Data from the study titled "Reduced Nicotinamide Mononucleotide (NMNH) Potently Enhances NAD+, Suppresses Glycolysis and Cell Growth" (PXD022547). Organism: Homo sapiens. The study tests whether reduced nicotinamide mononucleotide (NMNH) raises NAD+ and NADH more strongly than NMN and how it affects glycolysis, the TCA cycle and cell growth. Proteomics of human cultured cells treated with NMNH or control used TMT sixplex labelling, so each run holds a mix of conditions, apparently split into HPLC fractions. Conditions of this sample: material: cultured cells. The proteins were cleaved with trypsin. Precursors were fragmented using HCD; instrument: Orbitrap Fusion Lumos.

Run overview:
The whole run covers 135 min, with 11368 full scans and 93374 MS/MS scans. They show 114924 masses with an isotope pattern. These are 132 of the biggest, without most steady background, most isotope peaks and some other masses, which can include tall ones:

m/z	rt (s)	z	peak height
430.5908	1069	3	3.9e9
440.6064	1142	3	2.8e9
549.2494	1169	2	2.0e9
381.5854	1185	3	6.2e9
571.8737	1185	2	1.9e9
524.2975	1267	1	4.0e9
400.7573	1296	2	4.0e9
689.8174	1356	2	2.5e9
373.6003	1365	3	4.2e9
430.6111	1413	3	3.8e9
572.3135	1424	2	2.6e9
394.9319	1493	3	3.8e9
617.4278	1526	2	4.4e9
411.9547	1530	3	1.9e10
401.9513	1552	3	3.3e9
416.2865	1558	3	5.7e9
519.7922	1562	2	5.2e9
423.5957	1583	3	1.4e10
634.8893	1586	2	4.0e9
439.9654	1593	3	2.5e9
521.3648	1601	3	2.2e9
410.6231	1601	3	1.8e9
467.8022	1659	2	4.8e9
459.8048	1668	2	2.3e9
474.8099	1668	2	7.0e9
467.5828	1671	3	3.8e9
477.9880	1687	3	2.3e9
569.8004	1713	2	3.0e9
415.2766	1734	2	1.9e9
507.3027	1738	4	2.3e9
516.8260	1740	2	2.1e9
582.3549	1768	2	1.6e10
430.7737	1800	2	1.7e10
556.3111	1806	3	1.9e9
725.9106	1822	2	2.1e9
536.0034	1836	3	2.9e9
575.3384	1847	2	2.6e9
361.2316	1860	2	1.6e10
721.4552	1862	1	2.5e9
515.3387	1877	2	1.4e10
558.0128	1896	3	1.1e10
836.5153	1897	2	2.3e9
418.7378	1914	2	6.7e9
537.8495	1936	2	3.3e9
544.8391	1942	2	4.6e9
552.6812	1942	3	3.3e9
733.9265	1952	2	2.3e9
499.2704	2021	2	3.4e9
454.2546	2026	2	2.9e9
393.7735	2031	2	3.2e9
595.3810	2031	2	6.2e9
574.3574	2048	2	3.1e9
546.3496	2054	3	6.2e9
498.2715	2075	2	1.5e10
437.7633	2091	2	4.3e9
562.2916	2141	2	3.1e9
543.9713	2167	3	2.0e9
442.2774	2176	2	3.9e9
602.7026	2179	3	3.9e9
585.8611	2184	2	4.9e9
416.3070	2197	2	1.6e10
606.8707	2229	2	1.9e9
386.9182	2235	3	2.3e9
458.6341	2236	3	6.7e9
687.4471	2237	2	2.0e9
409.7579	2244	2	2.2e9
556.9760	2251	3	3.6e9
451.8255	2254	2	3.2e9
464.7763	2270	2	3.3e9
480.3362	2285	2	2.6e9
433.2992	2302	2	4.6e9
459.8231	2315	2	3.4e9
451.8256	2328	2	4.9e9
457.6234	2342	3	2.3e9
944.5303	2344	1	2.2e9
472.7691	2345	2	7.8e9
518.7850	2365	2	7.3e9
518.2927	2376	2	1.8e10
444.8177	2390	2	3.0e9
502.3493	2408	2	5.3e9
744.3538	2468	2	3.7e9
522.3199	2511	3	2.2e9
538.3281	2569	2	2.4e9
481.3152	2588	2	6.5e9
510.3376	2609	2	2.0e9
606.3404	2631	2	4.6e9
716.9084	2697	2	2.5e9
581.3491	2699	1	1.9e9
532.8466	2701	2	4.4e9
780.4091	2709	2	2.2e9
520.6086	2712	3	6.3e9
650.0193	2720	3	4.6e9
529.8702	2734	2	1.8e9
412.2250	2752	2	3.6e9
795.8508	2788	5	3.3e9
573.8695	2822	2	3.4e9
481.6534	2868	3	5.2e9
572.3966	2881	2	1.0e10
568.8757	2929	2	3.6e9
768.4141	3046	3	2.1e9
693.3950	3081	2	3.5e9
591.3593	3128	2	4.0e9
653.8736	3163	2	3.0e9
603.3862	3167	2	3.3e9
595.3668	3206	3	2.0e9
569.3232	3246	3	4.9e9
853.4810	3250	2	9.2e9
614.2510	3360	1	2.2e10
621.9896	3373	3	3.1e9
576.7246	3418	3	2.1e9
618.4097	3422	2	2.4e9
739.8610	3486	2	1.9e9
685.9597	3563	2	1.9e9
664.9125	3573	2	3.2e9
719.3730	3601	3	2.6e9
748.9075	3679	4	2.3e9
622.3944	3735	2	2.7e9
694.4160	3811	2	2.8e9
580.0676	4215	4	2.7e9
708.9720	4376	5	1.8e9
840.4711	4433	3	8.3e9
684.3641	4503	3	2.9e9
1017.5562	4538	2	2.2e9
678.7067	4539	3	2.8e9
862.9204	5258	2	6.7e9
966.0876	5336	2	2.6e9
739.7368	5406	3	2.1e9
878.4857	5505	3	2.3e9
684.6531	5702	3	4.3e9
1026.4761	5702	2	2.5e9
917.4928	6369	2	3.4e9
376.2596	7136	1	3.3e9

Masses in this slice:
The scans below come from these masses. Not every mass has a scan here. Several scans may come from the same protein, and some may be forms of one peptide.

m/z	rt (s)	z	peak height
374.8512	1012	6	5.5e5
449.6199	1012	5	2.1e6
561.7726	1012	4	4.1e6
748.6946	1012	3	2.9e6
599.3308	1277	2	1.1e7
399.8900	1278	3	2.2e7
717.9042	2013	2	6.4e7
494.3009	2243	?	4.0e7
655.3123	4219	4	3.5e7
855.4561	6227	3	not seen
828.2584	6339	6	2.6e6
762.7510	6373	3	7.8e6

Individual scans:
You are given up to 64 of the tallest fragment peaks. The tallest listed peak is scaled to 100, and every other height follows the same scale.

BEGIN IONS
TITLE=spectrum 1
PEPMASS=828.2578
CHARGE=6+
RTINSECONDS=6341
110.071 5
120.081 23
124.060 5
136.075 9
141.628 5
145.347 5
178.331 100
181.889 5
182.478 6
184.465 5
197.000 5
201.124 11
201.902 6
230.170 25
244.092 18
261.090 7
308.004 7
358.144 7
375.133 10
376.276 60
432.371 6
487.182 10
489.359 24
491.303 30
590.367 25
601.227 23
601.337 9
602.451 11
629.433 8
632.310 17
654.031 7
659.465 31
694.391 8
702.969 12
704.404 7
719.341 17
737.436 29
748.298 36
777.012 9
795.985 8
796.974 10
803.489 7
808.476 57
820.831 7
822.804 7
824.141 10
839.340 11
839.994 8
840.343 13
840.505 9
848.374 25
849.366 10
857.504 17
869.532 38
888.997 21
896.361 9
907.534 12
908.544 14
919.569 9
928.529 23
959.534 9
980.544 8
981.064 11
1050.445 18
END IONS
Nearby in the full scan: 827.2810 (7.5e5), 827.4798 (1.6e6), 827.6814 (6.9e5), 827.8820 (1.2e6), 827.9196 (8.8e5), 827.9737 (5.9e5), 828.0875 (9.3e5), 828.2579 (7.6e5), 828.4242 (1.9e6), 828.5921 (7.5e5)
Peptide matches: {"[TMT6plex]-TDADSESDNSDNNTIFVQGLGEGVSTDQVGEFFK[TMT6plex]QIGIIK[TMT6plex] isolated at M+2": "medium"}
Protein: TATA-binding protein-associated factor 2N (TAF15, Q92804), if the peptide is right
What each peak is:
- 120.081: imm F
- 230.170: whole tag
- 244.092: int. GEG
- 376.276: y1
- 489.359: y2
- 602.451: y3
- 629.433: y7(2+)
- 632.310: b4
- 659.465: y4
- 702.969: y8(2+)
- 719.341: b5
- 848.374: b6
- 869.532: y11(2+)
- 1050.445: b8

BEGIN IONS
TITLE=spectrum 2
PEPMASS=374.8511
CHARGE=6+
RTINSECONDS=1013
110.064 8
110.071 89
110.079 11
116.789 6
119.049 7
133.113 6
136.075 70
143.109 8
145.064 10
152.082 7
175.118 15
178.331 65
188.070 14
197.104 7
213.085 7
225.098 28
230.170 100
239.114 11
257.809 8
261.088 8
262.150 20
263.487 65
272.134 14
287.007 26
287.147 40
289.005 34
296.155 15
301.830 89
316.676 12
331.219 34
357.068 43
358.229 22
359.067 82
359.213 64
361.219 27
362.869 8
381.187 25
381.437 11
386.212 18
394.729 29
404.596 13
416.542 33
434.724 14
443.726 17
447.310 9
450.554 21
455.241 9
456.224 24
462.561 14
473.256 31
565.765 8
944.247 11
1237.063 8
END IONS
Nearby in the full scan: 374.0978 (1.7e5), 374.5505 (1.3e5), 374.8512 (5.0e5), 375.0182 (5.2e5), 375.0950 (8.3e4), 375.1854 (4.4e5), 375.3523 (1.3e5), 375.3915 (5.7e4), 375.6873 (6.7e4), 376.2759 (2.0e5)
Peptide matches: {"[TMT6plex]-ENYSHHTQDDRRDVSR": "high"}
Protein: TATA-binding protein-associated factor 2N (TAF15, Q92804)
What each peak is:
- 110.071: imm H
- 136.075: imm Y
- 175.118: y1
- 197.104: int. SH-28
- 225.098: int. SH
- 230.170: whole tag
- 239.114: int. HT
- 262.150: y2
- 263.487: y6(3+)
- 272.134: int. DR
- 301.830: y7(3+)
- 316.676: y5(2+)
- 331.219: a1
- 359.213: b1
- 361.219: y3
- 386.212: y6-17(2+)
- 394.729: y6(2+)
- 416.542: y10(3+)
- 443.726: y7-17(2+)
- 455.241: b2-18
- 456.224: b2-17
- 473.256: b2

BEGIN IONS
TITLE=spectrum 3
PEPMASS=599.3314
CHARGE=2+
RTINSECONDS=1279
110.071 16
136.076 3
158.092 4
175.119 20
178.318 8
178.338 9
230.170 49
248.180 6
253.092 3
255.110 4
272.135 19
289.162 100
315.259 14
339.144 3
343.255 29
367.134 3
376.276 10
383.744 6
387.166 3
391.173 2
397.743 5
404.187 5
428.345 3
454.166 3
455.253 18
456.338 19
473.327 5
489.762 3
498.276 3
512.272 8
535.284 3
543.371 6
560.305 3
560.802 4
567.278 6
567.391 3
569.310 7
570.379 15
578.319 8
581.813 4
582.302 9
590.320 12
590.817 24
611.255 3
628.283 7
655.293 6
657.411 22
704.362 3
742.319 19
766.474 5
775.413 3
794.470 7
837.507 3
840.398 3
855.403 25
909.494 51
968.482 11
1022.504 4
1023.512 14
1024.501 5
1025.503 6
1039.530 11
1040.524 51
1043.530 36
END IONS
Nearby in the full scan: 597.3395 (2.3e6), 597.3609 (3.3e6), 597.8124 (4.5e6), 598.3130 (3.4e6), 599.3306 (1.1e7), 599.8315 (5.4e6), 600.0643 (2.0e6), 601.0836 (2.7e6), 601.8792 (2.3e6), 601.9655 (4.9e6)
Peptide matches: {"[TMT6plex]-LISGGHDNR": "high"}
Protein: WD repeat-containing protein 43 (WDR43, Q15061)
What each peak is:
- 110.071: imm H
- 158.092: y1-17
- 175.119: y1
- 230.170: whole tag
- 253.092: int. HD
- 272.135: y2-17
- 289.162: y2
- 315.259: a1
- 343.255: b1
- 367.134: int. HDN
- 387.166: y3-17
- 397.743: b6(2+)
- 404.187: y3
- 428.345: a2
- 455.253: b7(2+)
- 456.338: b2
- 512.272: b8(2+)
- 543.371: b3
- 590.320: precursor-18(2+)
- 590.817: precursor-17(2+)
- 655.293: y6
- 657.411: b5
- 742.319: y7
- 766.474: a6
- 794.470: b6
- 855.403: y8
- 909.494: b7

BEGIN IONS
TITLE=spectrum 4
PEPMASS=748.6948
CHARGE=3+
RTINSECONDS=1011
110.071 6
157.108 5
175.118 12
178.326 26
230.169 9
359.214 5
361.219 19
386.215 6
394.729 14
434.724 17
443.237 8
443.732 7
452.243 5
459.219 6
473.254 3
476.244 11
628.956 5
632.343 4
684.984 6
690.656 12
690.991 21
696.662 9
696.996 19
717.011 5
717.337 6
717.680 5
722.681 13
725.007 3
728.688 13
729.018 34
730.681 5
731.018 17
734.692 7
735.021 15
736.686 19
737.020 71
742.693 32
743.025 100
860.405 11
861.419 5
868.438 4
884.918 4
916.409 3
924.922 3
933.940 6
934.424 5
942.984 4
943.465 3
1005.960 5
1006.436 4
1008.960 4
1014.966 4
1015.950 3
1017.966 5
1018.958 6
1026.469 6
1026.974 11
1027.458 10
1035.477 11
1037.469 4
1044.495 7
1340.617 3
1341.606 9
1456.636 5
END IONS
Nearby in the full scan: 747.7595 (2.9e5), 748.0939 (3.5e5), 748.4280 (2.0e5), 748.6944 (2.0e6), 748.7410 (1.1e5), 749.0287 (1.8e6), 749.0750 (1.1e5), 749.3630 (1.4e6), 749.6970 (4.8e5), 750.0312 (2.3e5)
The same neutral mass as scan 2, in a different charge state and at about the same time. The peaks in common include that scan's b1, b2, y1, y3 and y6(2+).
Peptide matches: {"[TMT6plex]-ENYSHHTQDDRRDVSR": "high"}
Protein: TATA-binding protein-associated factor 2N (TAF15, Q92804)
What each peak is:
- 110.071: imm H
- 157.108: y1-18
- 175.118: y1
- 230.169: whole tag
- 359.214: b1
- 361.219: y3
- 386.215: y6-17(2+)
- 394.729: y6(2+)
- 443.237: y7-18(2+)
- 443.732: y7-17(2+)
- 452.243: y7(2+)
- 459.219: y4-17
- 473.254: b2
- 476.244: y4
- 632.343: y5
- 742.693: precursor-18(3+)
- 743.025: precursor-17(3+)
- 860.405: b5
- 884.918: b12(2+)
- 934.424: y15-18(2+)
- 1026.469: b15-18(2+)
- 1026.974: b15-17(2+)
- 1035.477: b15(2+)
- 1341.606: b9
- 1456.636: b10

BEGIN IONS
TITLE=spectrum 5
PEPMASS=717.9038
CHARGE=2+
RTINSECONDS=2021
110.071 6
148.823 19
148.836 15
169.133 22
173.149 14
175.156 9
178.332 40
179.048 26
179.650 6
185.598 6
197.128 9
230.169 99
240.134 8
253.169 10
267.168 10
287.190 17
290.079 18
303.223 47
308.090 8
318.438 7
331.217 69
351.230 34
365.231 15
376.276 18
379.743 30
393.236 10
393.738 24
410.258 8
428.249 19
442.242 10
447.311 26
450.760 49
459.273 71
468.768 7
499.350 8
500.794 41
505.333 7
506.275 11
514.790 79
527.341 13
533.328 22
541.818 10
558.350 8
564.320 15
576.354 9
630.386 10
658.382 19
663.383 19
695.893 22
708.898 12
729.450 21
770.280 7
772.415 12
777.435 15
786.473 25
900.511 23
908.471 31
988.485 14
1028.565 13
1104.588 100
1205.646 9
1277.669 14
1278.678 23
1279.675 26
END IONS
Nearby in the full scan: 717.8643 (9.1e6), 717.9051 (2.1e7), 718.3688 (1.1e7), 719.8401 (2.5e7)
Peptide matches: {"[TMT6plex]-TPVMNSEAK[TMT6plex]": "high"}
Protein: WD repeat-containing protein 43 (WDR43, Q15061)
What each peak is:
- 230.169: whole tag
- 303.223: a1
- 331.217: b1
- 376.276: y1
- 410.258: b2-18
- 447.311: y2
- 499.350: a3
- 527.341: b3
- 558.350: y3-18
- 576.354: y3
- 630.386: a4
- 658.382: b4
- 663.383: y4
- 708.898: precursor-18(2+)
- 772.415: b5
- 777.435: y5
- 908.471: y6
- 988.485: b7
- 1104.588: y8

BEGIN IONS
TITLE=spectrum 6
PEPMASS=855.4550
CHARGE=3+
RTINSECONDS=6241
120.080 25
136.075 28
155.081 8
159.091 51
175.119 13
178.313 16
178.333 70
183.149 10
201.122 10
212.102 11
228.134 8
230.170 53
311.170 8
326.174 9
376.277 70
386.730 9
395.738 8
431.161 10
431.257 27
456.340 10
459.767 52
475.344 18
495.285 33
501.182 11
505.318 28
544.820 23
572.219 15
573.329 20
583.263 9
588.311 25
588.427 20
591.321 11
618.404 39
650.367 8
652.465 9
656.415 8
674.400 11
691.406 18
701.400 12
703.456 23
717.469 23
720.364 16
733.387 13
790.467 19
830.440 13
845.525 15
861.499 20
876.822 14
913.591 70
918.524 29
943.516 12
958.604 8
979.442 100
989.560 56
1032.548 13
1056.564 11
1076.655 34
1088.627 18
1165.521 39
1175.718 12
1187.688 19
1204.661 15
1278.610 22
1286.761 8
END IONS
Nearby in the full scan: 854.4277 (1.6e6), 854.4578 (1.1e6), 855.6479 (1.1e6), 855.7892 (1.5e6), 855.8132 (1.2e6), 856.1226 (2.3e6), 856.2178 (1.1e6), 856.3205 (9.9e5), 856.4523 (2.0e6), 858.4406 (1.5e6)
Peptide matches: {"[TMT6plex]-MVMESGDWLVGGDLQVLEK[TMT6plex]": "high"}
Protein: Bifunctional 3'-phosphoadenosine 5'-phosphosulfate synthase 2 (PAPSS2, O95340)
What each peak is:
- 159.091: imm W
- 230.170: whole tag
- 376.277: y1
- 505.318: y2
- 591.321: b3
- 618.404: y3
- 717.469: y4
- 720.364: b4
- 845.525: y5
- 958.604: y6
- 979.442: b7
- 1165.521: b8
- 1187.688: y9
- 1278.610: b9
- 1286.761: y10

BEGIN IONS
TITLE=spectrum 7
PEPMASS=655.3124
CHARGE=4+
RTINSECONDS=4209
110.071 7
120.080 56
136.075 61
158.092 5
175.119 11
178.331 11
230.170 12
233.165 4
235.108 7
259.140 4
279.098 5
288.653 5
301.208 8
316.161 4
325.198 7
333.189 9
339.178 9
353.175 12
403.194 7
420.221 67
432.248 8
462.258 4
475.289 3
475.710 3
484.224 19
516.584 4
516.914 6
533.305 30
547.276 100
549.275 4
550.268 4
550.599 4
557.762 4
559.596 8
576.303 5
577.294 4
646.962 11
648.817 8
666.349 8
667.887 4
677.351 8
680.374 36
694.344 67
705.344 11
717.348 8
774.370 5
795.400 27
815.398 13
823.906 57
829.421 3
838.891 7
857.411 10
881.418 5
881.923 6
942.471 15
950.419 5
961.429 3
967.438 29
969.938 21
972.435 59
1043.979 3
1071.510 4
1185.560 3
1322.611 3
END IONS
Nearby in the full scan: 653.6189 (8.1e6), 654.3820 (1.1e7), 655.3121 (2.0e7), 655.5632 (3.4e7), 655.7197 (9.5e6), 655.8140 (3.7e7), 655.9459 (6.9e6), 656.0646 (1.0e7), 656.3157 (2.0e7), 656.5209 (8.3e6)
Peptide matches: {"[TMT6plex]-AMDFYDPARHNEFDFISGTR": "high"}
Protein: Bifunctional 3'-phosphoadenosine 5'-phosphosulfate synthase 2 (PAPSS2, O95340)
What each peak is:
- 110.071: imm H
- 120.080: imm F
- 136.075: imm Y
- 158.092: y1-17
- 175.119: y1
- 230.170: whole tag
- 259.140: y2-17
- 279.098: int. YD
- 301.208: b1
- 316.161: y3-17
- 325.198: int. PAR
- 333.189: y3
- 403.194: y4-17
- 420.221: y4
- 432.248: b2
- 462.258: int. PARH
- 516.584: b11(3+)
- 516.914: b11(3+) iso1
- 533.305: y5
- 547.276: b3
- 559.596: b12(3+)
- 576.303: int. PARHN
- 646.962: b14(3+)
- 648.817: b9(2+)
- 666.349: a4
- 680.374: y6
- 694.344: b4
- 705.344: int. PARHNE
- 717.348: b10(2+)
- 774.370: b11(2+)
- 795.400: y7
- 815.398: y14-17(2+)
- 823.906: y14(2+)
- 838.891: b12(2+)
- 857.411: b5
- 881.418: y15(2+)
- 881.923: y15(2+) iso1
- 942.471: y8
- 961.429: b14-17(2+)
- 969.938: b14(2+)
- 972.435: b6
- 1071.510: y9
- 1185.560: y10
- 1322.611: y11

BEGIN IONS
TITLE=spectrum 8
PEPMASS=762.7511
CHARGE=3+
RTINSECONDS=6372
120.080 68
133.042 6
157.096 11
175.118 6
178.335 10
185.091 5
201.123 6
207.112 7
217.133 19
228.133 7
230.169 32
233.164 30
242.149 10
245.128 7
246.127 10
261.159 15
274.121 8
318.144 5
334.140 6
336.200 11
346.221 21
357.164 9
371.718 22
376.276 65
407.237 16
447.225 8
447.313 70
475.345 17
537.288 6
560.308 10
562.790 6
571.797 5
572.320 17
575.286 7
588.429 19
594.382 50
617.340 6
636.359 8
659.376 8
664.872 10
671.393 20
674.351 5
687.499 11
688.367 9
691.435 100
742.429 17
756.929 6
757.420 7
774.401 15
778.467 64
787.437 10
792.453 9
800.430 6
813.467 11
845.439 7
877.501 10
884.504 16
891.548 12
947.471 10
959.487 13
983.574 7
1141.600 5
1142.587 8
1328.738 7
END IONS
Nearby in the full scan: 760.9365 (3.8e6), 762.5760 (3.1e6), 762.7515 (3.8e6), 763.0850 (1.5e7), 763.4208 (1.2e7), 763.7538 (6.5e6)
Peptide matches: {"LFADAGLVC[Carbamidomethyl]ITSFISPFAK[TMT6plex]": "high"}
Protein: Bifunctional 3'-phosphoadenosine 5'-phosphosulfate synthase 2 (PAPSS2, O95340)
What each peak is:
- 120.080: imm F
- 133.042: imm C(cam)
- 157.096: int. SP-28
- 185.091: int. SP
- 201.123: int. IS
- 217.133: int. PF-28
- 230.169: whole tag
- 233.164: a2
- 242.149: int. AGL
- 245.128: int. PF
- 246.127: int. C[Carbamidomethyl]I-28
- 261.159: b2
- 274.121: int. C[Carbamidomethyl]I
- 334.140: int. FAD
- 346.221: y4(2+)
- 376.276: y1
- 447.225: b4
- 447.313: y2
- 575.286: b6
- 594.382: y3
- 688.367: b7
- 691.435: y4
- 778.467: y5
- 787.437: b8
- 891.548: y6
- 947.471: b9

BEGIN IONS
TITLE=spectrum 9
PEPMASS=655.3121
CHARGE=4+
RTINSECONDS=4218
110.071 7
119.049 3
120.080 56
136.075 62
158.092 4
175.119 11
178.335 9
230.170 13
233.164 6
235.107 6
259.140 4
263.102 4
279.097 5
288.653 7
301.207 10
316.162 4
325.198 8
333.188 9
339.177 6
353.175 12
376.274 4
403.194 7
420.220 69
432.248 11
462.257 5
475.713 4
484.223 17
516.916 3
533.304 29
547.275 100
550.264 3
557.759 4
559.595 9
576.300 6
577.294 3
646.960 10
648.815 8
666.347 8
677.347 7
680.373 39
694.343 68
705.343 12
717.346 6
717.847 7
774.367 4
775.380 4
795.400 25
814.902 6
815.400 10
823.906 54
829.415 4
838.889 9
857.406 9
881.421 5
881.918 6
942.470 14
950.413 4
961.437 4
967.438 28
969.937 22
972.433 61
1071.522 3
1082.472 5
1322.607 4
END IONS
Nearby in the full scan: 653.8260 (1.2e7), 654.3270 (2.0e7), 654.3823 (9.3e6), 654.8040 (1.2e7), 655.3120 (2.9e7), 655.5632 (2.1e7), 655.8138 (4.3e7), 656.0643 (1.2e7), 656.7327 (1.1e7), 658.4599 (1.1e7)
Same precursor as scan 7 and at about the same time. Recurring here: scan 7's y4, y5, y6, y7, y8, y11, y14(2+) and y15(2+).
Peptide matches: {"[TMT6plex]-AMDFYDPARHNEFDFISGTR": "high"}
Protein: Bifunctional 3'-phosphoadenosine 5'-phosphosulfate synthase 2 (PAPSS2, O95340)
What each peak is:
- 110.071: imm H
- 120.080: imm F
- 136.075: imm Y
- 158.092: y1-17
- 175.119: y1
- 230.170: whole tag
- 235.107: int. DF-28
- 259.140: y2-17
- 263.102: int. DF
- 279.097: int. YD
- 301.207: b1
- 316.162: y3-17
- 325.198: int. PAR
- 333.188: y3
- 403.194: y4-17
- 420.220: y4
- 432.248: b2
- 462.257: int. PARH
- 533.304: y5
- 547.275: b3
- 559.595: b12(3+)
- 576.300: int. PARHN
- 646.960: b14(3+)
- 648.815: b9(2+)
- 666.347: a4
- 680.373: y6
- 694.343: b4
- 705.343: int. PARHNE
- 717.346: b10(2+)
- 717.847: b10(2+) iso1
- 774.367: b11(2+)
- 775.380: y13(2+)
- 795.400: y7
- 814.902: y14-18(2+)
- 815.400: y14-17(2+)
- 823.906: y14(2+)
- 829.415: a5
- 838.889: b12(2+)
- 857.406: b5
- 881.421: y15(2+)
- 881.918: y15(2+) iso1
- 942.470: y8
- 969.937: b14(2+)
- 972.433: b6
- 1322.607: y11

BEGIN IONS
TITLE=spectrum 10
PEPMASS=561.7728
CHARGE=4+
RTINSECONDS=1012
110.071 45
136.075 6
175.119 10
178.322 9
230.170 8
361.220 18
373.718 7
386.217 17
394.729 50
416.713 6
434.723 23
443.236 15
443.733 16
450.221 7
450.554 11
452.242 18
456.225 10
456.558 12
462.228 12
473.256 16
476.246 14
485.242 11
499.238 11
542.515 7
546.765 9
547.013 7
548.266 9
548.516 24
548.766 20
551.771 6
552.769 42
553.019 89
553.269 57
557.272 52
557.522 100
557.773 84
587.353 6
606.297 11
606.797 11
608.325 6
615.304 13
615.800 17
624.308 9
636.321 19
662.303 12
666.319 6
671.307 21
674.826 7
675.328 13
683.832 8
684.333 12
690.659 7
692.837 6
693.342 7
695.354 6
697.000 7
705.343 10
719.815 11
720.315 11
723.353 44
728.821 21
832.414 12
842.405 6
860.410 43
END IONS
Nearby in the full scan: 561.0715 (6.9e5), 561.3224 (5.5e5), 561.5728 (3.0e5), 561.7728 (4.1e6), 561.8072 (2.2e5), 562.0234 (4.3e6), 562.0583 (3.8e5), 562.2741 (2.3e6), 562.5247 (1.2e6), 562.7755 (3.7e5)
The same neutral mass as scan 4, in a different charge state and at about the same time. Shared peaks include that scan's b2, b5, y1, y3, y4, y6(2+) and y7(2+).
Peptide matches: {"[TMT6plex]-ENYSHHTQDDRRDVSR": "high"}
Protein: TATA-binding protein-associated factor 2N (TAF15, Q92804)
What each peak is:
- 110.071: imm H
- 136.075: imm Y
- 175.119: y1
- 230.170: whole tag
- 361.220: y3
- 386.217: y6-17(2+)
- 394.729: y6(2+)
- 443.236: y7-18(2+)
- 443.733: y7-17(2+)
- 452.242: y7(2+)
- 456.225: b2-17
- 462.228: y11(3+)
- 473.256: b2
- 476.246: y4
- 499.238: b6(2+)
- 557.272: precursor-18(4+)
- 557.522: precursor-17(4+)
- 557.773: precursor-17(4+) iso1
- 608.325: a3
- 615.304: y10-18(2+)
- 615.800: y10-17(2+)
- 624.308: y10(2+)
- 636.321: b3
- 662.303: b9-18(2+)
- 671.307: b9(2+)
- 683.832: y11-18(2+)
- 684.333: y11-18(2+) iso1
- 690.659: b15(3+)
- 692.837: y11(2+)
- 693.342: y11(2+) iso1
- 695.354: a4
- 705.343: b4-18
- 719.815: b10-18(2+)
- 720.315: b10-18(2+) iso1
- 723.353: b4
- 728.821: b10(2+)
- 832.414: a5
- 842.405: b5-18
- 860.410: b5

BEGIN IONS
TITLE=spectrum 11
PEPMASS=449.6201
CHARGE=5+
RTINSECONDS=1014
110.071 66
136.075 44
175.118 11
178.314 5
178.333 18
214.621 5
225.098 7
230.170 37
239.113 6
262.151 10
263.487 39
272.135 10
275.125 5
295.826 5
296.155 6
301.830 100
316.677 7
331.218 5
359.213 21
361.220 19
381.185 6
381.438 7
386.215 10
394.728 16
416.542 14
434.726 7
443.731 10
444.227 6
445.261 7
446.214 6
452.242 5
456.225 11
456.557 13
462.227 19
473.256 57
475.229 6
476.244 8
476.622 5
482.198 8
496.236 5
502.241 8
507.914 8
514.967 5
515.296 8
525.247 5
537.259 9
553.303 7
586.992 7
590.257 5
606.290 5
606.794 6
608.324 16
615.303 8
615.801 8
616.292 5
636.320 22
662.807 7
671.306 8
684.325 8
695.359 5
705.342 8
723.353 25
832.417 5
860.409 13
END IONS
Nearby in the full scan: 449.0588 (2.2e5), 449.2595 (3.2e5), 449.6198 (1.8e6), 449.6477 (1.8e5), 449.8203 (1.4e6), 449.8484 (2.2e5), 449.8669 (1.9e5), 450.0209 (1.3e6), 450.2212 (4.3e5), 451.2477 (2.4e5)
The same neutral mass as scan 2, at another charge and at about the same time. The peaks in common include scan 2's y1, y2, y3, y5(2+), y6(2+), y6(3+), y7(3+) and y10(3+).
Peptide matches: {"[TMT6plex]-ENYSHHTQDDRRDVSR": "high"}
Protein: TATA-binding protein-associated factor 2N (TAF15, Q92804)
What each peak is:
- 110.071: imm H
- 136.075: imm Y
- 175.118: y1
- 225.098: int. SH
- 230.170: whole tag
- 239.113: int. HT
- 262.151: y2
- 263.487: y6(3+)
- 272.135: int. DR
- 275.125: int. HH
- 301.830: y7(3+)
- 316.677: y5(2+)
- 331.218: a1
- 359.213: b1
- 361.220: y3
- 386.215: y6-17(2+)
- 394.728: y6(2+)
- 416.542: y10(3+)
- 443.731: y7-17(2+)
- 445.261: a2
- 446.214: precursor-17(5+)
- 452.242: y7(2+)
- 456.225: b2-17
- 462.227: y11(3+)
- 473.256: b2
- 476.244: y4
- 482.198: int. HTQD
- 507.914: y12(3+)
- 608.324: a3
- 615.303: y10-18(2+)
- 615.801: y10-17(2+)
- 636.320: b3
- 671.306: b9(2+)
- 684.325: y11-17(2+)
- 695.359: a4
- 705.342: b4-18
- 723.353: b4
- 832.417: a5
- 860.409: b5

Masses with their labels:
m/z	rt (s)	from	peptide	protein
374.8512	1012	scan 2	[TMT6plex]-ENYSHHTQDDRRDVSR	TAF15
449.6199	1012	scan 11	[TMT6plex]-ENYSHHTQDDRRDVSR	TAF15
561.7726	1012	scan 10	[TMT6plex]-ENYSHHTQDDRRDVSR	TAF15
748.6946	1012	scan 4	[TMT6plex]-ENYSHHTQDDRRDVSR	TAF15
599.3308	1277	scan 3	[TMT6plex]-LISGGHDNR	WDR43
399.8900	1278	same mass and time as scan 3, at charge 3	[TMT6plex]-LISGGHDNR	WDR43
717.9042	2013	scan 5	[TMT6plex]-TPVMNSEAK[TMT6plex]	WDR43
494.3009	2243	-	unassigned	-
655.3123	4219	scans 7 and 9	[TMT6plex]-AMDFYDPARHNEFDFISGTR	PAPSS2
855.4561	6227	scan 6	[TMT6plex]-MVMESGDWLVGGDLQVLEK[TMT6plex]	PAPSS2
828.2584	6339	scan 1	[TMT6plex]-TDADSESDNSDNNTIFVQGLGEGVSTDQVGEFFK[TMT6plex]QIGIIK[TMT6plex] isolated at M+2 (uncertain)	TAF15, if the peptide is right
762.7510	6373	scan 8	LFADAGLVC[Carbamidomethyl]ITSFISPFAK[TMT6plex]	PAPSS2

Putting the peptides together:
- Scans 3 and 5: 2 peptides of WD repeat-containing protein 43 (WDR43, Q15061). These scans cover residues 120-128 and 394-402 of its 677 residues.
- Scans 6, 7, 8 and 9: 3 peptides of Bifunctional 3'-phosphoadenosine 5'-phosphosulfate synthase 2 (PAPSS2, O95340). These scans cover residues 109-127, 358-376 and 561-580 of its 614 residues.